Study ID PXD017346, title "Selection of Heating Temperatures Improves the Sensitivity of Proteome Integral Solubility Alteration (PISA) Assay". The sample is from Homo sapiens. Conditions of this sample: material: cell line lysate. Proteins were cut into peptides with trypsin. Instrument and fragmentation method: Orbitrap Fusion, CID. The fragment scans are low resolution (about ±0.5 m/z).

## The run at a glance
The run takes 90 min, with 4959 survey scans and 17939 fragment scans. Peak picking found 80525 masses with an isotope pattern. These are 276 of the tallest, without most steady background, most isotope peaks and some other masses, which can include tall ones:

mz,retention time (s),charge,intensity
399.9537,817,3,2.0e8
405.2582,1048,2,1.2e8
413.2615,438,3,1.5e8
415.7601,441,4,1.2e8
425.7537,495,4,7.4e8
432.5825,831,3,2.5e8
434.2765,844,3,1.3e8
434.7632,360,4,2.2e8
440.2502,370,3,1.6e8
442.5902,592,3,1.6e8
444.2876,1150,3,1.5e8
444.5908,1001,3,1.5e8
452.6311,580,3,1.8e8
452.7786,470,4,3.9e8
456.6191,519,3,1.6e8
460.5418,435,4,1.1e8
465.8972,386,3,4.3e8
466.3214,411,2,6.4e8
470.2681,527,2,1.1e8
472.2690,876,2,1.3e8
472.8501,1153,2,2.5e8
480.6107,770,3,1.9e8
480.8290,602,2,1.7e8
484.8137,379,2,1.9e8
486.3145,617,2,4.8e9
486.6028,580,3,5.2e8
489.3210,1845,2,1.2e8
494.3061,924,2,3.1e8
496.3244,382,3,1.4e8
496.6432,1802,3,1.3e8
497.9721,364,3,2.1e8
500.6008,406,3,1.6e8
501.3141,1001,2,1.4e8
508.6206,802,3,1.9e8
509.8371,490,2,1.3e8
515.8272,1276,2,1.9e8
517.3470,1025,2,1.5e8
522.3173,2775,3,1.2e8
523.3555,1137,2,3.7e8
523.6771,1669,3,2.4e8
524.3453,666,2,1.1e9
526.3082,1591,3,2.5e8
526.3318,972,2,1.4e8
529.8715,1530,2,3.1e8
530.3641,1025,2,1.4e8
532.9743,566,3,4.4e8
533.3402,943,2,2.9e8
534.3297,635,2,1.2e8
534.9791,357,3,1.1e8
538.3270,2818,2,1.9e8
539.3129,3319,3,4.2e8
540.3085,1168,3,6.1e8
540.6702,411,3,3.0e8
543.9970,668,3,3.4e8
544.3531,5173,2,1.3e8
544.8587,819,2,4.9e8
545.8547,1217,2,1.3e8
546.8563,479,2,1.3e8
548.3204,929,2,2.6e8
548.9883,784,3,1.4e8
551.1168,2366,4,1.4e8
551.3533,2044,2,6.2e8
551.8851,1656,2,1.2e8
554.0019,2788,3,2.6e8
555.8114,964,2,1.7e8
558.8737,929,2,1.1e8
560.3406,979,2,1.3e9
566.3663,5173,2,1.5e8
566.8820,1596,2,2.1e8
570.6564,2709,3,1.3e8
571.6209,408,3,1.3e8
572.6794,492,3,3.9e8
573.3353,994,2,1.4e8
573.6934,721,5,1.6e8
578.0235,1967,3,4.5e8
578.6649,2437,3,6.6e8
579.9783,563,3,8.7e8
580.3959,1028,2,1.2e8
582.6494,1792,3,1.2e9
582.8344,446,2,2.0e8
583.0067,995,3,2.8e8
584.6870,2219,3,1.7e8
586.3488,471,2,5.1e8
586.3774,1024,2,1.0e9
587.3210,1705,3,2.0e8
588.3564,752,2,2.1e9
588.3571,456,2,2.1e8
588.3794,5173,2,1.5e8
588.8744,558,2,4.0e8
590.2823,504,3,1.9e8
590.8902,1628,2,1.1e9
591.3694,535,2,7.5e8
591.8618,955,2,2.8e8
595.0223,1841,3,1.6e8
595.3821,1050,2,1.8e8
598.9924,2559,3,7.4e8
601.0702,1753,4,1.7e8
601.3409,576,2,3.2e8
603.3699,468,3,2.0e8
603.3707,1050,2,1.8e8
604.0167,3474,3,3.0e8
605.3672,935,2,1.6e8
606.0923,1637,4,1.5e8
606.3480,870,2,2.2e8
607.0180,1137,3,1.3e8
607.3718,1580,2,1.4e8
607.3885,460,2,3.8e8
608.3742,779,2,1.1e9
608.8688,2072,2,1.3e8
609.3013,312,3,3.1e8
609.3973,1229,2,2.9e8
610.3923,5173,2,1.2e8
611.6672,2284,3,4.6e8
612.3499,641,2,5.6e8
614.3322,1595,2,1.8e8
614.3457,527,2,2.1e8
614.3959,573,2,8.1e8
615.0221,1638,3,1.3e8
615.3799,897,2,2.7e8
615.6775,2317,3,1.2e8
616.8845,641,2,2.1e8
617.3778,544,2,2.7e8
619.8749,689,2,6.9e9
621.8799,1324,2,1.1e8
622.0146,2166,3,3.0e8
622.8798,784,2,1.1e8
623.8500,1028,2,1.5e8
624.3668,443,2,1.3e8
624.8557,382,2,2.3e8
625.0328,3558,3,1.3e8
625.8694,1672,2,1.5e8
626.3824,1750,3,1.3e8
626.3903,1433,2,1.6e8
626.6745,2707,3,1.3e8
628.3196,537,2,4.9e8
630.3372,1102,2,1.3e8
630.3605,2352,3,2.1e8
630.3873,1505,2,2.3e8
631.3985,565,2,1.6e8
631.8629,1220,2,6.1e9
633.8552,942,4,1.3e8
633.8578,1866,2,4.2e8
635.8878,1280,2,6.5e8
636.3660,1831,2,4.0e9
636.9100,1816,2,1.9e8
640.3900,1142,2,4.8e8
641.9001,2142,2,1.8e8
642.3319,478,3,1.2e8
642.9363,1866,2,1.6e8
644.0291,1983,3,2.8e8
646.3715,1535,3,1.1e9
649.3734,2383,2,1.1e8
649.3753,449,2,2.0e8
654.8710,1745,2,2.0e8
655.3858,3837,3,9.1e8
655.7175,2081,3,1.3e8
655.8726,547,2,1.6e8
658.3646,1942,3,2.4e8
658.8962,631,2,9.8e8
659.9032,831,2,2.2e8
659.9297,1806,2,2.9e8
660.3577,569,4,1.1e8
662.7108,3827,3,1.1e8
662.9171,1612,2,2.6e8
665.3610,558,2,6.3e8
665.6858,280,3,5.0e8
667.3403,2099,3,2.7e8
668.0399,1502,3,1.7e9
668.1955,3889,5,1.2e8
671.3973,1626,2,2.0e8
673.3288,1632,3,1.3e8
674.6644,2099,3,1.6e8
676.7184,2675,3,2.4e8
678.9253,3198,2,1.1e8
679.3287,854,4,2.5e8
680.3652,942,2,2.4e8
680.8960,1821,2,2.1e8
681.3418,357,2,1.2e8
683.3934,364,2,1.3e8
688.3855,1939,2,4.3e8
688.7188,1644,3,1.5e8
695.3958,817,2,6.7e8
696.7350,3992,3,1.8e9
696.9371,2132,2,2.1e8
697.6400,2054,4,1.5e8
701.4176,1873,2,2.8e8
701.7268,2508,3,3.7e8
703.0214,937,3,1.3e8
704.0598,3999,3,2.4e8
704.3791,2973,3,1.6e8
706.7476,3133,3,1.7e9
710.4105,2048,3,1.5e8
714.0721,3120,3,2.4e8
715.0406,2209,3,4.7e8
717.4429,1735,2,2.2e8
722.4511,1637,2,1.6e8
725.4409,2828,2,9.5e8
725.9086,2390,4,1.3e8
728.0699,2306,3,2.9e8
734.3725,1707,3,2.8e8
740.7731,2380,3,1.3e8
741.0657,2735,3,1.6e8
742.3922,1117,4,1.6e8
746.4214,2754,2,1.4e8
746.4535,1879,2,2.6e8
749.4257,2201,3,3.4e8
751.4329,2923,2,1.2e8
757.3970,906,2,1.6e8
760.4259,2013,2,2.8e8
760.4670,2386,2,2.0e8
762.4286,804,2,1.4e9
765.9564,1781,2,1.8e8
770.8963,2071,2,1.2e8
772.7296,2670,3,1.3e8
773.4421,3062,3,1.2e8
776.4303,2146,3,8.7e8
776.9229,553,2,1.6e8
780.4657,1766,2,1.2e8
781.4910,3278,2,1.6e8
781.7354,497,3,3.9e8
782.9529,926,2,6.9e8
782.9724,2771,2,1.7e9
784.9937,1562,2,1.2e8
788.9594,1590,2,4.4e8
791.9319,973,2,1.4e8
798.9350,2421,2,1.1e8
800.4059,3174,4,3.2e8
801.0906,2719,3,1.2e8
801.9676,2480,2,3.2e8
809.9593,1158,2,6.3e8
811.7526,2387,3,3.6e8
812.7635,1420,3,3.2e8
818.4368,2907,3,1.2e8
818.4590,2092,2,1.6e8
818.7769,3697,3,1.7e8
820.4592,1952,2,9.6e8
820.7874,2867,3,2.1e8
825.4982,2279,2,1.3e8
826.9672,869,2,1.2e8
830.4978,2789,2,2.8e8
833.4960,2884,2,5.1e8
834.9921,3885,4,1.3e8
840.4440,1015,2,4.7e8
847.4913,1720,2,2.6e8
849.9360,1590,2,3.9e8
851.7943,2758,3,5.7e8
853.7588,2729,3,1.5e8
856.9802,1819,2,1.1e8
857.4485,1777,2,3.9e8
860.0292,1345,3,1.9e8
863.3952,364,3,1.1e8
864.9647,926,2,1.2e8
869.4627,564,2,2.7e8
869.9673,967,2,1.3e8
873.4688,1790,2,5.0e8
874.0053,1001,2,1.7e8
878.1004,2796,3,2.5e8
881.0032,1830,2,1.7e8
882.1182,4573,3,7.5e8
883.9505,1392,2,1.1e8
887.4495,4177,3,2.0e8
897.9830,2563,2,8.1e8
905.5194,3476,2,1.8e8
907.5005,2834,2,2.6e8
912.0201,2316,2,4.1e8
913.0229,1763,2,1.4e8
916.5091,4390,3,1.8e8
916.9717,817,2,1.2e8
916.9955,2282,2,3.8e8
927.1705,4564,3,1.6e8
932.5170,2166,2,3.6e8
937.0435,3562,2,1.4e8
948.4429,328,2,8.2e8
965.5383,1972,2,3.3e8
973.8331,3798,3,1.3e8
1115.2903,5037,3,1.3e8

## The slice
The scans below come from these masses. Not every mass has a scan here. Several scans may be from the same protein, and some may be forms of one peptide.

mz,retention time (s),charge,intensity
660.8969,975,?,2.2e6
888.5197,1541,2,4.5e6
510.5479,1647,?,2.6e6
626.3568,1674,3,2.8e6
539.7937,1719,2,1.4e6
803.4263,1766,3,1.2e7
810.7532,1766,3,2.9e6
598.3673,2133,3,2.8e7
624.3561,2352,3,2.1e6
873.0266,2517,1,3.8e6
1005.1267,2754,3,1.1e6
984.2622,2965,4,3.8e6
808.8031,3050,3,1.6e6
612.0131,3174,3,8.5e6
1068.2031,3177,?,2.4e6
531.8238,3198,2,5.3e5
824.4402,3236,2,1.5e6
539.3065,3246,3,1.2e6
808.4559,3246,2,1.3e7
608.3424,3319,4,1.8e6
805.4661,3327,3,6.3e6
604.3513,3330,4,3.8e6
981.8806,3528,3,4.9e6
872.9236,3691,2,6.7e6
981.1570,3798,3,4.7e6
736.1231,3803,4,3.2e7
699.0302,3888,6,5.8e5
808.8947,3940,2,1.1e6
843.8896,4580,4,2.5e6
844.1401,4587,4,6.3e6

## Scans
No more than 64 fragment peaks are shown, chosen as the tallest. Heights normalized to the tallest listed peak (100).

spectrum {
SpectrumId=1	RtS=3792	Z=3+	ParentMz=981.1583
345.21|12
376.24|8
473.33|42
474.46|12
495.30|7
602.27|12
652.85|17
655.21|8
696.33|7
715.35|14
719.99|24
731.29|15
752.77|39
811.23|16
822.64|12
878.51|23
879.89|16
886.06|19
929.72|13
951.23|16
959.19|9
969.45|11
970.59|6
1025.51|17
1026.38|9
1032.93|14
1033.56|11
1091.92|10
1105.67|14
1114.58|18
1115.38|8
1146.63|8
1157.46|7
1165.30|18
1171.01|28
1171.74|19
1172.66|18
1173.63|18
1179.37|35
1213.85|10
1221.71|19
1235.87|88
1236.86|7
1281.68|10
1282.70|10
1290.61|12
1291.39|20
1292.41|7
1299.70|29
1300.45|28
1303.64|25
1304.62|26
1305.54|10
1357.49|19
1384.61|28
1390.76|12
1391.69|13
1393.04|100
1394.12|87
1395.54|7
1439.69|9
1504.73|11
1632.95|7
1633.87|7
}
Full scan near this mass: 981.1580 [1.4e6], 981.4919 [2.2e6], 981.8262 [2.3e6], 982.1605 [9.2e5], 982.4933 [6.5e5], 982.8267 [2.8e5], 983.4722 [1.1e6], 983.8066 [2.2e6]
Assignments: none
Suggested sequence: no reliable match

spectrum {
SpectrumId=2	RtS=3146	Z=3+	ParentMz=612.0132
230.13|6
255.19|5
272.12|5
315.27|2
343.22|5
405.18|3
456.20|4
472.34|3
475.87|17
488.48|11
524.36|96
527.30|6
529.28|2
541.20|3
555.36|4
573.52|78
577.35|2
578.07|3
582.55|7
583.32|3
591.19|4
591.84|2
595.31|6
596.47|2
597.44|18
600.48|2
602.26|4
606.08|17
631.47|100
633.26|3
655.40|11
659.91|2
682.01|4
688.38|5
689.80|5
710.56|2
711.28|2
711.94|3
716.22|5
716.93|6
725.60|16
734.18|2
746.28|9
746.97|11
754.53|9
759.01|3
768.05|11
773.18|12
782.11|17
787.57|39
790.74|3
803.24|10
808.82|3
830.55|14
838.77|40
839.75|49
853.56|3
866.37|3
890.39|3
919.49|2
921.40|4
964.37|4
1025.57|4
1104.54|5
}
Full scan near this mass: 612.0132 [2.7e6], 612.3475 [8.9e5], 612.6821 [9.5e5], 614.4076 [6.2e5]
Assignments: y2 = 272.12, y4 = 472.34, y5 = 573.52, y6 = 688.38, y7 = 787.57, y14++ = 746.28, b1 = 343.22, b3 = 527.30, b4 = 655.40, b5 = 754.53, b6 = 853.56, b8++ = 524.36, b10++ = 631.47, b12++ = 725.60, b13++ = 782.11, b14++ = 830.55, y5-H2O = 555.36, b13-H2O++ = 773.18, a1 = 315.27, parent-H2O+++ = 606.08
Suggested sequence: [+229.1629]-ILAQVVGDVDTSLPR with a sodium ion in place of a proton (+21.982 Da); the site is not settled
Match confidence: 0.90

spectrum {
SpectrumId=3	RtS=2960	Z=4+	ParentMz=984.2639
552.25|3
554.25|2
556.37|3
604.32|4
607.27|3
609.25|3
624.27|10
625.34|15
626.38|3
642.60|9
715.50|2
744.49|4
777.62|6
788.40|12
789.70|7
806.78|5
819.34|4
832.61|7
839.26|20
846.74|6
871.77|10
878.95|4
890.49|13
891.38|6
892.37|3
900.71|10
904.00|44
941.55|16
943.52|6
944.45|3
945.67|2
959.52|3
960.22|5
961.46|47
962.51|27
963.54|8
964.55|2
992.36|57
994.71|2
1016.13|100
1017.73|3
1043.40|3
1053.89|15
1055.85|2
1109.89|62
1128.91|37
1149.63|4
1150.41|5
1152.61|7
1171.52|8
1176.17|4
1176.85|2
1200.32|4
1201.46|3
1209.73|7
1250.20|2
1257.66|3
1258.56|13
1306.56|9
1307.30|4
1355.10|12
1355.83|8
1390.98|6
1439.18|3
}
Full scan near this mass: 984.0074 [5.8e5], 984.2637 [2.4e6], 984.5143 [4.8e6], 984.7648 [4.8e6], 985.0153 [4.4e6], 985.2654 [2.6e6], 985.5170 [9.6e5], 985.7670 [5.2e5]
Assignments: y6 = 624.27, y9 = 992.36, y12++ = 642.60, y21++ = 1257.66, y23++ = 1355.10, b5 = 552.25, b6 = 609.25, b9 = 890.49, b10 = 961.46, y6-NH3 = 607.27, y8-NH3 = 819.34, b10-H2O = 943.52, y22++ or b14-NH3 = 1306.56, b9 13C = 891.38, b10-H2O 13C = 944.45, b10 13C = 962.51
Suggested sequence: [+42.0106]-MYSGAGPALAPPAPPPPIQGYAFK[+229.1629]PPPRPDFGTSGR
Match confidence: 0.90

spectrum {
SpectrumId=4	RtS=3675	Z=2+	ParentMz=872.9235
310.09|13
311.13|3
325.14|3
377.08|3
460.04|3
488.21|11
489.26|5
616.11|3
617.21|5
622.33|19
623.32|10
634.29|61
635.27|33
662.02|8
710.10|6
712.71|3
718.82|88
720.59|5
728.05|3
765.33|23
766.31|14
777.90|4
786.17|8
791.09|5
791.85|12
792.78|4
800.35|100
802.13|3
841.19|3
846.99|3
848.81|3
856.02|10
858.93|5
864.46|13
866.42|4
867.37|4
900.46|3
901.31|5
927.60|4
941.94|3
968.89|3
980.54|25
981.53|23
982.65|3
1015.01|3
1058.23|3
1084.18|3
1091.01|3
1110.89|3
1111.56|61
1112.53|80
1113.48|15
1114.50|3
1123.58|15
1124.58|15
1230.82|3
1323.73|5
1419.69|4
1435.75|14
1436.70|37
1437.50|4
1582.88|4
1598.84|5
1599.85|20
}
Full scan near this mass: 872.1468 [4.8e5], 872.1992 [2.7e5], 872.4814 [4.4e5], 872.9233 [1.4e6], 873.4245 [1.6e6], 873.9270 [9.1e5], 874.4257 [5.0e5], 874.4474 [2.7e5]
Assignments: y2 = 310.09, y5 = 634.29, y6 = 765.33, y9 = 1123.58, b3 = 622.33, b5 = 866.42, b6 = 980.54, b7 = 1111.56, b10 = 1435.75, b11 = 1598.84, b3 13C = 623.32, y5 13C = 635.27, y6 13C = 766.31
Suggested sequence: [+229.1629]-FMNPFNMPNLYQ
Match confidence: 0.99

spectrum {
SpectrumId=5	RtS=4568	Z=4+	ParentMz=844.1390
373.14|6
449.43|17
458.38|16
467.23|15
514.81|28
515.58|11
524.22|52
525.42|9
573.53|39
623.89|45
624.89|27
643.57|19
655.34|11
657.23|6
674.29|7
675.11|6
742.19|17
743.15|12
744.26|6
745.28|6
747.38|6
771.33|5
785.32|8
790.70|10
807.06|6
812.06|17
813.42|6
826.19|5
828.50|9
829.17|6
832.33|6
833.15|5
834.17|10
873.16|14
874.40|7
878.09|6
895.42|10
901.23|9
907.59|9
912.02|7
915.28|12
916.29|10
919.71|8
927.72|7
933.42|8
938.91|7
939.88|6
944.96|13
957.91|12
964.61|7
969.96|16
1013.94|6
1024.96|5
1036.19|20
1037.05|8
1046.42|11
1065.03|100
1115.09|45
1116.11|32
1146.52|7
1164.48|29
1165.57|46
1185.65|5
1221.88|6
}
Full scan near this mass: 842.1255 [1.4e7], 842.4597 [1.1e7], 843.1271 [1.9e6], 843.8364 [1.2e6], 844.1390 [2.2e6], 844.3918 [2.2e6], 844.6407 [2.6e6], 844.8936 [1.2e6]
Assignments: y3 = 467.23, y4 = 524.22, y5 = 655.34, y6 = 742.19, y7 = 873.16, y20++ = 1164.48, b4 = 674.29, b6 = 832.33, b7 = 933.42, b8 = 1046.42, b9++ = 573.53, b10++ = 623.89, b7-H2O = 915.28
Suggested sequence: [+229.1629]-EEDAASTLVTGSEYETMLTEIMSMGYER at M+1
Match confidence: 0.90

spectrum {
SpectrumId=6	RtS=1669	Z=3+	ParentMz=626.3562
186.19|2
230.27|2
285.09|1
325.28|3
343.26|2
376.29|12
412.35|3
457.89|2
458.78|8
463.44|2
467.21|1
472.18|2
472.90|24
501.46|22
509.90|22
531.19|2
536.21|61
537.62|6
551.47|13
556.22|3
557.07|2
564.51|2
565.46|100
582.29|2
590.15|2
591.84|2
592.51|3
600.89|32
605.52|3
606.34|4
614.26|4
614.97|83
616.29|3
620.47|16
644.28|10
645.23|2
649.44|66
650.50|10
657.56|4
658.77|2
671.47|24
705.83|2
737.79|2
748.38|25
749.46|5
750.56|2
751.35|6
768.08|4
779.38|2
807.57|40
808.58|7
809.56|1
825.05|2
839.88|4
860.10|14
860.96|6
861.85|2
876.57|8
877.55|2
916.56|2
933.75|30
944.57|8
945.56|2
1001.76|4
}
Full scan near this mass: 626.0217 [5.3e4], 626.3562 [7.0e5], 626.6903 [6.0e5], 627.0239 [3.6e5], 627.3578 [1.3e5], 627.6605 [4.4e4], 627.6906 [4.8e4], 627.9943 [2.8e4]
Assignments: y1 = 376.29, y3 = 649.44, y3++ = 325.28, y4 = 748.38, y5 = 876.57, y6 = 933.75, y11++ = 768.08, b3 = 531.19, b4 = 644.28, b5 = 807.57, b6 = 944.57, b6++ = 472.90, b7 = 1001.76, b7++ = 501.46, b8++ = 565.46, b9++ = 614.97, b10++ = 671.47, b11++ = 751.35, y2 or y7++ = 536.21, parent-H2O+++ = 620.47, b4 13C = 645.23, y3 13C = 650.50, y4 13C = 749.46, b5 13C = 808.58, y5 13C = 877.55, b6 13C = 945.56
Suggested sequence: [+229.1629]-LMGLYHGQVLC[+57.0215]K[+229.1629]
Match confidence: 0.99

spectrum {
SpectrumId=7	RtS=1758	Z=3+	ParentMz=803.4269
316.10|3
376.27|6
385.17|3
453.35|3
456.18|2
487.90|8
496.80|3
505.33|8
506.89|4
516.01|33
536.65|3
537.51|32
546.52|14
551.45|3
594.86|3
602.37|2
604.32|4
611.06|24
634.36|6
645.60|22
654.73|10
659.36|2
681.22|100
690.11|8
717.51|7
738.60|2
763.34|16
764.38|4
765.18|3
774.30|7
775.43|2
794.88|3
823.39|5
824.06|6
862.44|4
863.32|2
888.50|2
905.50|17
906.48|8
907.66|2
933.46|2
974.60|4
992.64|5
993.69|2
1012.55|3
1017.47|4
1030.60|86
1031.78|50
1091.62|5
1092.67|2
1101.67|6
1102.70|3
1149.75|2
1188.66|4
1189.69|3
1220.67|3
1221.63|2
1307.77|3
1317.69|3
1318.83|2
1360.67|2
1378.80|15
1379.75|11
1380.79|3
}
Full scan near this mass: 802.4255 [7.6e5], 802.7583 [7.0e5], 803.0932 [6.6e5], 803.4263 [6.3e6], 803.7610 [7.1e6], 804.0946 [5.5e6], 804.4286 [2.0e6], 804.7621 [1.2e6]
Assignments: y1 = 376.27, y3 = 634.36, y4 = 763.34, y5 = 862.44, y6 = 933.46, y7 = 1030.60, y7++ = 516.01, y8 = 1101.67, y8++ = 551.45, y9 = 1188.66, y9++ = 594.86, y10 = 1317.69, y10++ = 659.36, b4 = 604.32, b5 = 717.51, b7 = 905.50, b8 = 992.64, b9 = 1091.62, b9++ = 546.52, b10 = 1220.67, b10++ = 611.06, b11 = 1307.77, b11++ = 654.73, b12 = 1378.80, b12++ = 690.11, b15++ = 823.39, y7-H2O = 1012.55, b8-H2O = 974.60, b9-H2O++ = 537.51, b11-H2O++ = 645.60, b12-H2O++ = 681.22, y4 13C = 764.38, y5 13C = 863.32, b7 13C = 906.48, b8 13C = 993.69, y7 13C = 1031.78, b9 13C = 1092.67, y8 13C = 1102.70, y9 13C = 1189.69, b10 13C = 1221.63, y10 13C = 1318.83, b12 13C = 1379.75
Suggested sequence: [+229.1629]-TSSVLGMSVESAPAVEEEK[+229.1629]
Match confidence: 0.99

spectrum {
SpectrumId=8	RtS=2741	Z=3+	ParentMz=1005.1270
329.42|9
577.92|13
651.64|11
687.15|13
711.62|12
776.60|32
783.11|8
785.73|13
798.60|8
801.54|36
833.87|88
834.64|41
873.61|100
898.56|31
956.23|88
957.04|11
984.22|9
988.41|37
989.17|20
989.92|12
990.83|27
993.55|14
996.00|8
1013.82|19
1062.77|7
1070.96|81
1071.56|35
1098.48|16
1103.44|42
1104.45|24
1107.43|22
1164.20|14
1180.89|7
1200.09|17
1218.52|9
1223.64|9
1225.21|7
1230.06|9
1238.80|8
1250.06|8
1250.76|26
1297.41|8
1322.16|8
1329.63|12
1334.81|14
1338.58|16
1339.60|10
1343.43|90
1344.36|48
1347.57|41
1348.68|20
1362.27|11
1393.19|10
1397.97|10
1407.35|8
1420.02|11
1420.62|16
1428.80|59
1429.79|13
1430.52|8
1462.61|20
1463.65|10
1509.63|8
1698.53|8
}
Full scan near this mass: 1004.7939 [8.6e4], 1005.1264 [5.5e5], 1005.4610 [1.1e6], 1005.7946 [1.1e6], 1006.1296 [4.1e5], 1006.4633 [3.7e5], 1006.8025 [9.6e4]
Assignments: y7 = 873.61, y8 = 988.41, y9 = 1103.44, y10 = 1218.52, y11 = 1347.57, y12 = 1462.61, y18++ = 1107.43, y19++ = 1164.20, y21++ = 1250.06, y22++ = 1343.43, b1 = 329.42, b5 = 801.54, b8++ = 577.92, b11++ = 776.60, b12++ = 833.87, b14++ = 956.23, b15++ = 1013.82, b16++ = 1070.96, b19++ = 1238.80, b22++ = 1420.62, y13-H2O++ = 798.60, b6 or b13++ = 898.56, y9 13C = 1104.45, y11 13C = 1348.68, y12 13C = 1463.65
Suggested sequence: [+229.1629]-VWTANPQQFVEDEDDDTFSYTVR plus a sodium ion in place of a proton (+21.982 Da), site not determined
Match confidence: 0.90

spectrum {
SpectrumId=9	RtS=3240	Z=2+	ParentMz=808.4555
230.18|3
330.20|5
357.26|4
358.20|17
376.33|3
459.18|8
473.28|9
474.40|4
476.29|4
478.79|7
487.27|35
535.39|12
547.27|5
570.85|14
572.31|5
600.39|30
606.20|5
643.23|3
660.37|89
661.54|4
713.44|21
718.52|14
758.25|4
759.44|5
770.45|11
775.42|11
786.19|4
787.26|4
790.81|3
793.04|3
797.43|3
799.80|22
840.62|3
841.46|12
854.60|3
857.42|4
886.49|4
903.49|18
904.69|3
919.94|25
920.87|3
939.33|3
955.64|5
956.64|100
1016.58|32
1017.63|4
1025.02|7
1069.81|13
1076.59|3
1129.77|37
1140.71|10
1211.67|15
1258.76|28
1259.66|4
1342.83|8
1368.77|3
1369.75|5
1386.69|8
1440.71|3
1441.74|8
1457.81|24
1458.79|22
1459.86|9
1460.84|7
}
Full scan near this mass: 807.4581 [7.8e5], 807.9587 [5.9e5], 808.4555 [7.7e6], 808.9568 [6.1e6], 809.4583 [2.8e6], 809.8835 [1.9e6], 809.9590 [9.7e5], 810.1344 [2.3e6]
Assignments: y4 = 476.29, y5 = 547.27, y6 = 660.37, y7 = 775.42, y8 = 903.49, y9 = 1016.58, y10 = 1129.77, y11 = 1258.76, b1 = 358.20, b2 = 487.27, b3 = 600.39, b4 = 713.44, b5 = 841.46, b6 = 956.64, b7 = 1069.81, b8 = 1140.71, b9 = 1211.67, b10 = 1342.83, b11 = 1441.74, y8-NH3 = 886.49, a1 = 330.20, a3 = 572.31, parent-H2O++ = 799.80, y6 13C = 661.54, y9 13C = 1017.63, y11 13C = 1259.66
Suggested sequence: [+229.1629]-QEIIQDLAAMVR
Match confidence: 0.99

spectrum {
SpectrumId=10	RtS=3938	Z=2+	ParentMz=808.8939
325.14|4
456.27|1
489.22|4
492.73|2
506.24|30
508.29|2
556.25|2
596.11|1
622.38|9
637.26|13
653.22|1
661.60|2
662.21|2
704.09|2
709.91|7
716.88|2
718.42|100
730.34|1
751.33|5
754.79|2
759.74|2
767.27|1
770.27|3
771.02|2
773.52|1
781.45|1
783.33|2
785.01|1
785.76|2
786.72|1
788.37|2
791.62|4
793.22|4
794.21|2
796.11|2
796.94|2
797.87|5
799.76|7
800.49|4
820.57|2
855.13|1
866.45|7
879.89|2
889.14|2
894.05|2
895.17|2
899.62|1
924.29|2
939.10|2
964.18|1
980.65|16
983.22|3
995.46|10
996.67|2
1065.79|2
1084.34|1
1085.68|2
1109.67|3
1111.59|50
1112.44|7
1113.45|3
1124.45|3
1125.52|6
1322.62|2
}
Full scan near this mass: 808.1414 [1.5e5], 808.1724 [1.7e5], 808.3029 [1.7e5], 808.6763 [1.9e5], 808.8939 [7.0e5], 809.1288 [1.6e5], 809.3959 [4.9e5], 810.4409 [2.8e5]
Relative to scan 4, this peptide measures about 128.06 Da lighter. Recurring here: that scan's b3, b5, b6 and b7. Shifted by that mass: scan 4's y5 to 506.24 (y4 here), y6 to 637.26 (y5 here), y9 to 995.46 (y8 here).
Assignments: y4 = 506.24, y5 = 637.26, y6 = 751.33, y8 = 995.46, b2 = 508.29, b3 = 622.38, b5 = 866.45, b6 = 980.65, b7 = 1111.59, y4-NH3 = 489.22, b7 13C = 1112.44
Suggested sequence: [+229.1629]-FMNPFNMPNLY
Match confidence: 0.99

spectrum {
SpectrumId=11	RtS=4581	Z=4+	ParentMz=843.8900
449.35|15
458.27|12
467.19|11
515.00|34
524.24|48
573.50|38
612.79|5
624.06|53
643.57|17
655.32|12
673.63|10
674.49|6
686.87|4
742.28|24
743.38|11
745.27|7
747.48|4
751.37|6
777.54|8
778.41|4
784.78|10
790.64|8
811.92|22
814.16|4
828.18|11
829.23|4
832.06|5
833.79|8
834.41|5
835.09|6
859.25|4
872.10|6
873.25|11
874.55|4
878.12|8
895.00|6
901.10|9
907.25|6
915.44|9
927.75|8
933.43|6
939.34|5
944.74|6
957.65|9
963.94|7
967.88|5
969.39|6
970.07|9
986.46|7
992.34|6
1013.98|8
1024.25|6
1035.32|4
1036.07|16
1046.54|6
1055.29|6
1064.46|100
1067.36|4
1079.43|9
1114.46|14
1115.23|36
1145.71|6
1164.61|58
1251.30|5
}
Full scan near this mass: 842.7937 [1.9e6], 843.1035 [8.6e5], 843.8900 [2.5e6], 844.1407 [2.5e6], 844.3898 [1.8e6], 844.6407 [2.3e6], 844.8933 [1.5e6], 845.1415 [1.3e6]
Assignments: y3 = 467.19, y4 = 524.24, y5 = 655.32, y6 = 742.28, y7 = 873.25, y8 = 986.46, y15++ = 927.75, y17++ = 1035.32, y18++ = 1064.46, y19++ = 1114.46, b5 = 745.27, b7 = 933.43, b8 = 1046.54, b9 = 1145.71, b9++ = 573.50, b10++ = 624.06, b18++ = 1079.43, y8-NH3 = 969.39, b7-H2O = 915.44, y6 13C = 743.38
Suggested sequence: [+229.1629]-EEDAASTLVTGSEYETMLTEIMSMGYER
Match confidence: 0.99

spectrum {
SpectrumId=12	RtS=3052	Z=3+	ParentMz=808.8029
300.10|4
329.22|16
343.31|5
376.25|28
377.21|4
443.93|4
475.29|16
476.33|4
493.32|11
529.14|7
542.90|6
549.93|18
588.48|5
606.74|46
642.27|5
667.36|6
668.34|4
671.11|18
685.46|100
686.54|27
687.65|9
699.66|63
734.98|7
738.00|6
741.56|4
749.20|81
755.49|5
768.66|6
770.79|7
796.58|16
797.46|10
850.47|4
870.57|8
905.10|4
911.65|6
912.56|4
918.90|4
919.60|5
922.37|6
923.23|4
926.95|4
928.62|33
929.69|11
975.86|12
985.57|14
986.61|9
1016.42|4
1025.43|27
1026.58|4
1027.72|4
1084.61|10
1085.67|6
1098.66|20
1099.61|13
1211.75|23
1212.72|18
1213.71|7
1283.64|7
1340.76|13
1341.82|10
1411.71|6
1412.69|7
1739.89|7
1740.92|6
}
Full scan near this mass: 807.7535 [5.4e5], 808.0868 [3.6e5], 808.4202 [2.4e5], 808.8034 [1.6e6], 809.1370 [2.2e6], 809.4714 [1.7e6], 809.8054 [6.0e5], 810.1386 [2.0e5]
Assignments: none
Suggested sequence: none found

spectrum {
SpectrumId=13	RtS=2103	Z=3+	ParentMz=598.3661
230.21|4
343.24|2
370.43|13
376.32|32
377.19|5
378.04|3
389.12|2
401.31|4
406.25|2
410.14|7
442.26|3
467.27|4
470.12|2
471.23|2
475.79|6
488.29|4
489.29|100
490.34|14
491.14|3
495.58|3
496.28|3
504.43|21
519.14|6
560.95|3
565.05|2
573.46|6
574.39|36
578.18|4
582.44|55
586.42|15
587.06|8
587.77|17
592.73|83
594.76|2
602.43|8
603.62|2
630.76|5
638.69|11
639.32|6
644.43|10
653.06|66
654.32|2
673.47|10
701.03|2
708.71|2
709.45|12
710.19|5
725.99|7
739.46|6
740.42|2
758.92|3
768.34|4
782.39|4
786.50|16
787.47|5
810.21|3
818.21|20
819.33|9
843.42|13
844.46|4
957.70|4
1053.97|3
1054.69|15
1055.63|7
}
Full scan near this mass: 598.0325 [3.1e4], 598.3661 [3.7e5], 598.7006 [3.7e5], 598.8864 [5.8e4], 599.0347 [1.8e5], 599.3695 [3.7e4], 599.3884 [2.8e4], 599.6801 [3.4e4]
Assignments: y1 = 376.32, y2 = 489.29, y3 = 602.43, y4 = 739.46, y4++ = 370.43, y6++ = 475.79, y7++ = 504.43, y8++ = 560.95, y11++ = 725.99, b1 = 343.24, b3 = 586.42, b4 = 673.47, b5 = 786.50, b6 = 843.42, b8 = 1054.69, b10++ = 653.06, b11++ = 709.45, b9-H2O++ or b9-NH3++ = 587.77, parent-H2O+++ = 592.73, y1 13C = 377.19, y2 13C = 490.34, y3 13C = 603.62, y4 13C = 740.42, b5 13C = 787.47, b6 13C = 844.46, b8 13C = 1055.63
Suggested sequence: [+229.1629]-LGWSIGPNHLIK[+229.1629]
Match confidence: 0.99

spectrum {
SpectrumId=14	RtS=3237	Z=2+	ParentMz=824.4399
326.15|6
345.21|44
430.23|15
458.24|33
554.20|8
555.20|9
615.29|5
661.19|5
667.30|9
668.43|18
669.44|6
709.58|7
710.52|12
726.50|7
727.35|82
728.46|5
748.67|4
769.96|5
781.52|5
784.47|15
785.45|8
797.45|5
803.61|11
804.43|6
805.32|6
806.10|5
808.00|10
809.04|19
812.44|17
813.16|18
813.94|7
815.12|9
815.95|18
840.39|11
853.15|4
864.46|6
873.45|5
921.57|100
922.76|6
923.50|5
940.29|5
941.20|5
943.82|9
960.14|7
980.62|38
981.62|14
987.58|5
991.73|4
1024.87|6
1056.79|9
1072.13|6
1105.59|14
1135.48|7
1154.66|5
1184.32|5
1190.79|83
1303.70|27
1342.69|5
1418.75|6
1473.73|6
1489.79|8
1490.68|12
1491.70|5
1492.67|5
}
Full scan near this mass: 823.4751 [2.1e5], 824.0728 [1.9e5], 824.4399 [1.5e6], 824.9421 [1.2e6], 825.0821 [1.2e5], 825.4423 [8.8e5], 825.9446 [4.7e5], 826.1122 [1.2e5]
Assignments: y5 = 661.19, y7 = 921.57, y10 = 1190.79, y11 = 1303.70, b1 = 345.21, b2 = 458.24, b3 = 555.20, b5 = 727.35, b6 = 840.39, b7 = 987.58, b10 = 1342.69, b11 = 1473.73, a2 = 430.23, a6 = 812.44, b5 13C = 728.46, y7 13C = 922.76
Suggested sequence: [+229.1629]-DLPGDLFNQLMR
Match confidence: 0.99

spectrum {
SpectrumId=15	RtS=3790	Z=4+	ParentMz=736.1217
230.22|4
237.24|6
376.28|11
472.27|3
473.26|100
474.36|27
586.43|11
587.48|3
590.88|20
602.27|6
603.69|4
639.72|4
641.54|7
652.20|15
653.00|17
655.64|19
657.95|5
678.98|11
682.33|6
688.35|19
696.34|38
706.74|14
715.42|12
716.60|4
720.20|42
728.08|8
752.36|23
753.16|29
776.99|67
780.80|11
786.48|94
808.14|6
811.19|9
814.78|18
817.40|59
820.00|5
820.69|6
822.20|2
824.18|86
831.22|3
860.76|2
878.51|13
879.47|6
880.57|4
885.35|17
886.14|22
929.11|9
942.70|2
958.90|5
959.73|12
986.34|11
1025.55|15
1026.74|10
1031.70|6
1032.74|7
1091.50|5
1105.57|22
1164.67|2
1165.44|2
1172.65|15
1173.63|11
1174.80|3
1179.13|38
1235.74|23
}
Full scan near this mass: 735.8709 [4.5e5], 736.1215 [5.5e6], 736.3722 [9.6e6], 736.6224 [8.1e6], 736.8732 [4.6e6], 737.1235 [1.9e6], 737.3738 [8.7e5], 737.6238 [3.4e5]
Assignments: none
Suggested sequence: unidentified

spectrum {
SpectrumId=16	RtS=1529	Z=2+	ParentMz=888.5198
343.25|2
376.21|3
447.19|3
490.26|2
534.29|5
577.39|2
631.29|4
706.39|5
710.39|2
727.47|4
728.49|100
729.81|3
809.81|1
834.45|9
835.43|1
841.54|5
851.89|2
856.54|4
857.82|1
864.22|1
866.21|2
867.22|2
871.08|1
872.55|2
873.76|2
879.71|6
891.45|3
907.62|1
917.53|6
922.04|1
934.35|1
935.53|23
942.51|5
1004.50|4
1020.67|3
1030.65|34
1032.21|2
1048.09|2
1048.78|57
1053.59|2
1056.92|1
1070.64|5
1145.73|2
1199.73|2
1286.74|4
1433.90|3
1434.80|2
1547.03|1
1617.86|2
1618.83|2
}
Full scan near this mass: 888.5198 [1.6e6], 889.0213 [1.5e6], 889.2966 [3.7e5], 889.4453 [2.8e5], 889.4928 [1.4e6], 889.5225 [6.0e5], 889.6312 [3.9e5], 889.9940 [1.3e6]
Assignments: y1 = 376.21, y2 = 447.19, y3 = 534.29, y4 = 631.29, y5 = 728.49, y6 = 841.54, y7 = 942.51, y8 = 1070.64, y10 = 1286.74, y11 = 1433.90, b1 = 343.25, b2 = 490.26, b3 = 577.39, b4 = 706.39, b5 = 834.45, b6 = 935.53, b7 = 1048.78, b6-H2O = 917.53, b7-H2O = 1030.65, a7 = 1020.67, parent-H2O++ = 879.71, b5 13C = 835.43, y11 13C = 1434.80
Suggested sequence: [+229.1629]-IFSEQTIPPSAK[+229.1629]
Match confidence: 0.99

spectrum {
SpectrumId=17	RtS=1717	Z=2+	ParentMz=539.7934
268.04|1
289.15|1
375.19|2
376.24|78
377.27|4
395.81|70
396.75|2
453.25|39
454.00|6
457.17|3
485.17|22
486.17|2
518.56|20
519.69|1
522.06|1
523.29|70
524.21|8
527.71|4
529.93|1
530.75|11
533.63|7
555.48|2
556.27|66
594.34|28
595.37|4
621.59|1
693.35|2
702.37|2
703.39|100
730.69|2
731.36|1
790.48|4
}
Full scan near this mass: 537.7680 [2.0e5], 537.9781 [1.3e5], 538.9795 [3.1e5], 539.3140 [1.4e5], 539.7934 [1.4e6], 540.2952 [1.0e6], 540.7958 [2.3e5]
Assignments: y1 = 376.24, y2 = 523.29, y3 = 594.34, y5 = 790.48, y5++ = 395.81, y6++ = 453.25, b4 = 485.17, b5 = 556.27, b6 = 703.39, a4 = 457.17, parent-H2O++ = 530.75, y1 13C = 377.27, b4 13C = 486.17, y2 13C = 524.21, y3 13C = 595.37
Suggested sequence: [+42.0106]-MDPVAFK[+229.1629]
Match confidence: 0.99

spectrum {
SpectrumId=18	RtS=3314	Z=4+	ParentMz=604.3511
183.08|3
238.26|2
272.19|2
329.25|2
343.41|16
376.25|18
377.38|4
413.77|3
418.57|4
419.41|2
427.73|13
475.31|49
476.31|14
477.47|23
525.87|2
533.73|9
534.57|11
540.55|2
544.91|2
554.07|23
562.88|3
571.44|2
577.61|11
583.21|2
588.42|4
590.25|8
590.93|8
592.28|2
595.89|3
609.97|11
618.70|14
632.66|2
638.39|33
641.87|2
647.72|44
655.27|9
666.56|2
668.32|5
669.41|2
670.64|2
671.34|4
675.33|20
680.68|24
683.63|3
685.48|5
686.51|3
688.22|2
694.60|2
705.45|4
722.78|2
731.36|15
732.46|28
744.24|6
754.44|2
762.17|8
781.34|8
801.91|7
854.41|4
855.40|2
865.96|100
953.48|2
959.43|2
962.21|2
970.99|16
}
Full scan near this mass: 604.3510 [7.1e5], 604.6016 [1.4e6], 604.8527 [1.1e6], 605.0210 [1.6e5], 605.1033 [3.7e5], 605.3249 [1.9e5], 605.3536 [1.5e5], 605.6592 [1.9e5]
Assignments: y1 = 376.25, y2 = 475.31, y2++ = 238.26, y3 = 588.42, y4 = 685.48, y4++ = 343.41, y9++ = 618.70, y10++ = 675.33, y11++ = 731.36, b5 = 668.32, b6 = 854.41, b6++ = 427.73, b7++ = 477.47, b9++ = 590.25, b10++ = 655.27, b11++ = 683.63, b16++ = 970.99, y3-NH3 = 571.44, y8++ or b4 = 554.07, y1 13C = 377.38, y2 13C = 476.31, b5 13C = 669.41, y4 13C = 686.51, b6 13C = 855.40
Suggested sequence: [+229.1629]-VPAGNWVLIEGVDQPIVK[+229.1629] + a sodium ion in place of a proton (+21.982 Da) (site open)
Match confidence: 0.90

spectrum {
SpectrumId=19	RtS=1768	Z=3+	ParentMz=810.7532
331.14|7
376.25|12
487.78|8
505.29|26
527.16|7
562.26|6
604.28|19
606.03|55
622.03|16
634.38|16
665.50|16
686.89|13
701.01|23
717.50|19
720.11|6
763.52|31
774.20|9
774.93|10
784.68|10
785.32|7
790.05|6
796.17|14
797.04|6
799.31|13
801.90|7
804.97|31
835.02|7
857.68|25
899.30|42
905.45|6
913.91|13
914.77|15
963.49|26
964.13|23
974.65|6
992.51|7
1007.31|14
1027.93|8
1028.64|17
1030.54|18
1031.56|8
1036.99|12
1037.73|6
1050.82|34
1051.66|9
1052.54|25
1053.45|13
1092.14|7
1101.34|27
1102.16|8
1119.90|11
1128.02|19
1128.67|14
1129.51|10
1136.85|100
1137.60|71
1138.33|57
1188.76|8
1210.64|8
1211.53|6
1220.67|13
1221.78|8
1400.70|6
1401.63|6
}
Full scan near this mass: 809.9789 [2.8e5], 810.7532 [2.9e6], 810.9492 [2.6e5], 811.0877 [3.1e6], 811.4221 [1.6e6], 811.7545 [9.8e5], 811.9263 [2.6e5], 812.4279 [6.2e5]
Assignments: none
Suggested sequence: no reliable match

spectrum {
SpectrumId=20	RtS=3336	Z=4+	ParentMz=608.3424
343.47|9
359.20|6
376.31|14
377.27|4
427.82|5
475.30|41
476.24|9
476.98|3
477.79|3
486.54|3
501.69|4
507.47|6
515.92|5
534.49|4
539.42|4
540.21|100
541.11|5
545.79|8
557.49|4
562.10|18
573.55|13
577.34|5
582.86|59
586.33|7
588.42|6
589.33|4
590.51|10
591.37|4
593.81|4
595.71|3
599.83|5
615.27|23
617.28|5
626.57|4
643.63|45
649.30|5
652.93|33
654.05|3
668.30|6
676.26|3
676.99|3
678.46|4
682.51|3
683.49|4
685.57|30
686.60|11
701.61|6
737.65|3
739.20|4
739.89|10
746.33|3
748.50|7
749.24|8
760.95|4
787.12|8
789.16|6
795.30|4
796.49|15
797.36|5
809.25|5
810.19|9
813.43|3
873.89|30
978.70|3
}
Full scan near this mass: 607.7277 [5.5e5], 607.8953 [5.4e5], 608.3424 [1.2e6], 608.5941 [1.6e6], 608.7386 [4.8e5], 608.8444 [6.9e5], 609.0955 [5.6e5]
Relative to scan 18, the neutral mass is about 15.97 Da heavier. The peaks in common include scan 18's b9++, y1, y2, y3, y4 and y4++.
Assignments: y1 = 376.31, y2 = 475.30, y3 = 588.42, y4 = 685.57, y4++ = 343.47, y5 = 813.43, y8++ = 562.10, y11++ = 739.89, y12++ = 789.16, b9++ = 590.51, b14++ = 873.89, y5-NH3 = 796.49, y1 13C = 377.27, y2 13C = 476.24, y4 13C = 686.60, y5-NH3 13C = 797.36
Suggested sequence: [+229.1629]-VPAGNWVLIEGVDQPIVK[+229.1629] with a calcium ion in place of two protons (+37.947 Da); the site is not settled
Match confidence: 0.90

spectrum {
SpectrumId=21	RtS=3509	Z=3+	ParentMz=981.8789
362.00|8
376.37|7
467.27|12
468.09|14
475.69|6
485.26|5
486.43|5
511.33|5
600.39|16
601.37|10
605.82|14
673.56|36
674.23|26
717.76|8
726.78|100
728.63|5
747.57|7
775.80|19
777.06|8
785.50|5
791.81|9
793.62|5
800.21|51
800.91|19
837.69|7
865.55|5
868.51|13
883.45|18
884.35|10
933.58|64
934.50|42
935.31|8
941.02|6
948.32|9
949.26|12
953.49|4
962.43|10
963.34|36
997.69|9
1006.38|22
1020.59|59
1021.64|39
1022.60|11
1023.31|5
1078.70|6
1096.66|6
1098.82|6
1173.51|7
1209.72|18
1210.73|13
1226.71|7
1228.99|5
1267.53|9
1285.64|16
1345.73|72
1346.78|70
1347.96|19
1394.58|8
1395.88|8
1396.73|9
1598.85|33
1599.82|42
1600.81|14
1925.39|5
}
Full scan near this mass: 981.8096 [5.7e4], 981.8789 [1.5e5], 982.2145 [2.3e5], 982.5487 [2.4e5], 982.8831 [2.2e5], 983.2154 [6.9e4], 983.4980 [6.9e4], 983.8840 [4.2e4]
Assignments: y1 = 376.37, y6 = 933.58, y7 = 1020.59, y10 = 1345.73, y10++ = 673.56, y12++ = 775.80, b3 = 485.26, b4 = 600.39, b7 = 883.45, b9 = 1096.66, b10 = 1209.72, b13++ = 726.78, b14 = 1598.85, b14++ = 800.21, b17++ = 962.43, b18++ = 1006.38, b7-H2O = 865.55, b9-H2O = 1078.70, b17-H2O++ = 953.49, b3-H2O or y6++ = 467.27, b7 13C = 884.35, y6 13C = 934.50, y7 13C = 1021.64, b10 13C = 1210.73, y10 13C = 1346.78
Suggested sequence: [+229.1629]-LAADPSVVNLGQGFPDISPPTYVK[+229.1629]
Match confidence: 0.90

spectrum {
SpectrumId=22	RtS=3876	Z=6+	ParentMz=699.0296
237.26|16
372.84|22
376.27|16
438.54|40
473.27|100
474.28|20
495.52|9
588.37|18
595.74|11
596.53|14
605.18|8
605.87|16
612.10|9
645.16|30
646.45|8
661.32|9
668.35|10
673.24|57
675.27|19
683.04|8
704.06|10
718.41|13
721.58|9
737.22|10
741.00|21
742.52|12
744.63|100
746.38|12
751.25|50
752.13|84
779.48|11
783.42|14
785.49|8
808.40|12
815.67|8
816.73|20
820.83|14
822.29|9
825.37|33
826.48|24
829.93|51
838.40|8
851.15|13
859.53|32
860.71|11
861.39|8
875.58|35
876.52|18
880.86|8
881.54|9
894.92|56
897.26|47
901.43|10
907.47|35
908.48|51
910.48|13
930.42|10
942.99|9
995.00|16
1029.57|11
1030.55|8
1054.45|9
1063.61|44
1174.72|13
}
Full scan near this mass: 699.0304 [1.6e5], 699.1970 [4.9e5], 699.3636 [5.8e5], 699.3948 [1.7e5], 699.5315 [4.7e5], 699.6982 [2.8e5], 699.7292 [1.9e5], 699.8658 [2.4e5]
Assignments: y1 = 376.27, y2 = 473.27, y2++ = 237.26, y3 = 588.37, y4 = 675.27, y5 = 822.29, b5 = 645.16, b6 = 744.63, b7 = 875.58, b16++ = 894.92, b17++ = 942.99, y2 13C = 474.28, b7 13C = 876.52
Suggested sequence: [+229.1629]-AGGVMVMPEGADTVSRPSPDYPMLPTIPLSAFSDPK[+229.1629]
Match confidence: 0.90

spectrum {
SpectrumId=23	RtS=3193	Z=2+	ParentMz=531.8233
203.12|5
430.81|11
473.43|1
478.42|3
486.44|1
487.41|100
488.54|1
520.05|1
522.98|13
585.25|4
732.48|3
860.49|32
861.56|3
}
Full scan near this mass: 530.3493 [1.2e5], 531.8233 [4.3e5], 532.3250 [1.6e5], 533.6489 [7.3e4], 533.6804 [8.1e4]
Assignments: y2 = 203.12, y4 = 478.42, b3 = 585.25, b4 = 732.48, b5 = 860.49, parent-H2O++ = 522.98, b5 13C = 861.56
Suggested sequence: [+229.1629]-LLEFQLA
Match confidence: 0.98

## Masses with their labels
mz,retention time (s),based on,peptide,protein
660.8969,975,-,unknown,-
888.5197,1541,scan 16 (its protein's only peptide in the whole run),[+229.1629]-IFSEQTIPPSAK[+229.1629],IDH3G (rests on one peptide)
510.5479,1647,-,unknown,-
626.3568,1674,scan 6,[+229.1629]-LMGLYHGQVLC[+57.0215]K[+229.1629],HADHA
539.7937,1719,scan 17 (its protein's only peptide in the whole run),[+42.0106]-MDPVAFK[+229.1629],ZNF440 (rests on one peptide)
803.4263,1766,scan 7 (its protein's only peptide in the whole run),[+229.1629]-TSSVLGMSVESAPAVEEEK[+229.1629],TP53BP1 (rests on one peptide)
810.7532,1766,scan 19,unknown,-
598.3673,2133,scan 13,[+229.1629]-LGWSIGPNHLIK[+229.1629],KYAT3
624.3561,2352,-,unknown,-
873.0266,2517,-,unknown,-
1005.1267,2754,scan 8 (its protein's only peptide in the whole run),"[+229.1629]-VWTANPQQFVEDEDDDTFSYTVR and a sodium ion in place of a proton (+21.982 Da), position not fixed by the fragments",IPO9 (rests on one peptide)
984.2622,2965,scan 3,[+42.0106]-MYSGAGPALAPPAPPPPIQGYAFK[+229.1629]PPPRPDFGTSGR,AGO2
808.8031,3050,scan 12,unknown,-
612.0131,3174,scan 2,[+229.1629]-ILAQVVGDVDTSLPR + a sodium ion in place of a proton (+21.982 Da) (site open),EFTUD2
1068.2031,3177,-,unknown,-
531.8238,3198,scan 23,[+229.1629]-LLEFQLA,STIP1
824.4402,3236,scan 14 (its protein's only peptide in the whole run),[+229.1629]-DLPGDLFNQLMR,TRAPPC13 (rests on one peptide)
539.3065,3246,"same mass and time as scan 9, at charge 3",[+229.1629]-QEIIQDLAAMVR,AGO2
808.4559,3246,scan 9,[+229.1629]-QEIIQDLAAMVR,AGO2
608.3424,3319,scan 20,[+229.1629]-VPAGNWVLIEGVDQPIVK[+229.1629] with a calcium ion in place of two protons (+37.947 Da) (unlocalised),EFTUD2
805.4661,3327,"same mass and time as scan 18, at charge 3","[+229.1629]-VPAGNWVLIEGVDQPIVK[+229.1629] and a sodium ion in place of a proton (+21.982 Da), position not fixed by the fragments",EFTUD2
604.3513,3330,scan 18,[+229.1629]-VPAGNWVLIEGVDQPIVK[+229.1629] with a sodium ion in place of a proton (+21.982 Da) (unlocalised),EFTUD2
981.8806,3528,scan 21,[+229.1629]-LAADPSVVNLGQGFPDISPPTYVK[+229.1629],KYAT3
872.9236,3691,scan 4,[+229.1629]-FMNPFNMPNLYQ,STIP1
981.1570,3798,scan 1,unknown,-
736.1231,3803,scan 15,unknown,-
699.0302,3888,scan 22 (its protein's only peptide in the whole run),[+229.1629]-AGGVMVMPEGADTVSRPSPDYPMLPTIPLSAFSDPK[+229.1629],MLLT1 (rests on one peptide)
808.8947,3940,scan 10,[+229.1629]-FMNPFNMPNLY,STIP1
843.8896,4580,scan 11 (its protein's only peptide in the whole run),[+229.1629]-EEDAASTLVTGSEYETMLTEIMSMGYER,RAD23A (rests on one peptide)
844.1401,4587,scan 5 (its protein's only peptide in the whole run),[+229.1629]-EEDAASTLVTGSEYETMLTEIMSMGYER at M+1,RAD23A (rests on one peptide)

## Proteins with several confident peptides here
- Scans 2, 18 and 20: 2 peptides of 116 kDa U5 small nuclear ribonucleoprotein component (EFTUD2, Q15029). These scans cover residues 380-394 and 544-561 of its 972 residues.
- Scans 3 and 9: 2 peptides of Protein argonaute-2 (AGO2, Q9UKV8). These scans cover residues 1-36 and 636-647 of its 859 residues.
- Scans 4, 10 and 23: 3 peptides of Stress-induced-phosphoprotein 1 (STIP1, P31948). These scans cover residues 124-135 and 407-413 of its 543 residues.
- Scans 13 and 21: 2 peptides of Kynurenine--oxoglutarate transaminase 3 (KYAT3, Q6YP21). These scans cover residues 59-82 and 289-300 of its 454 residues.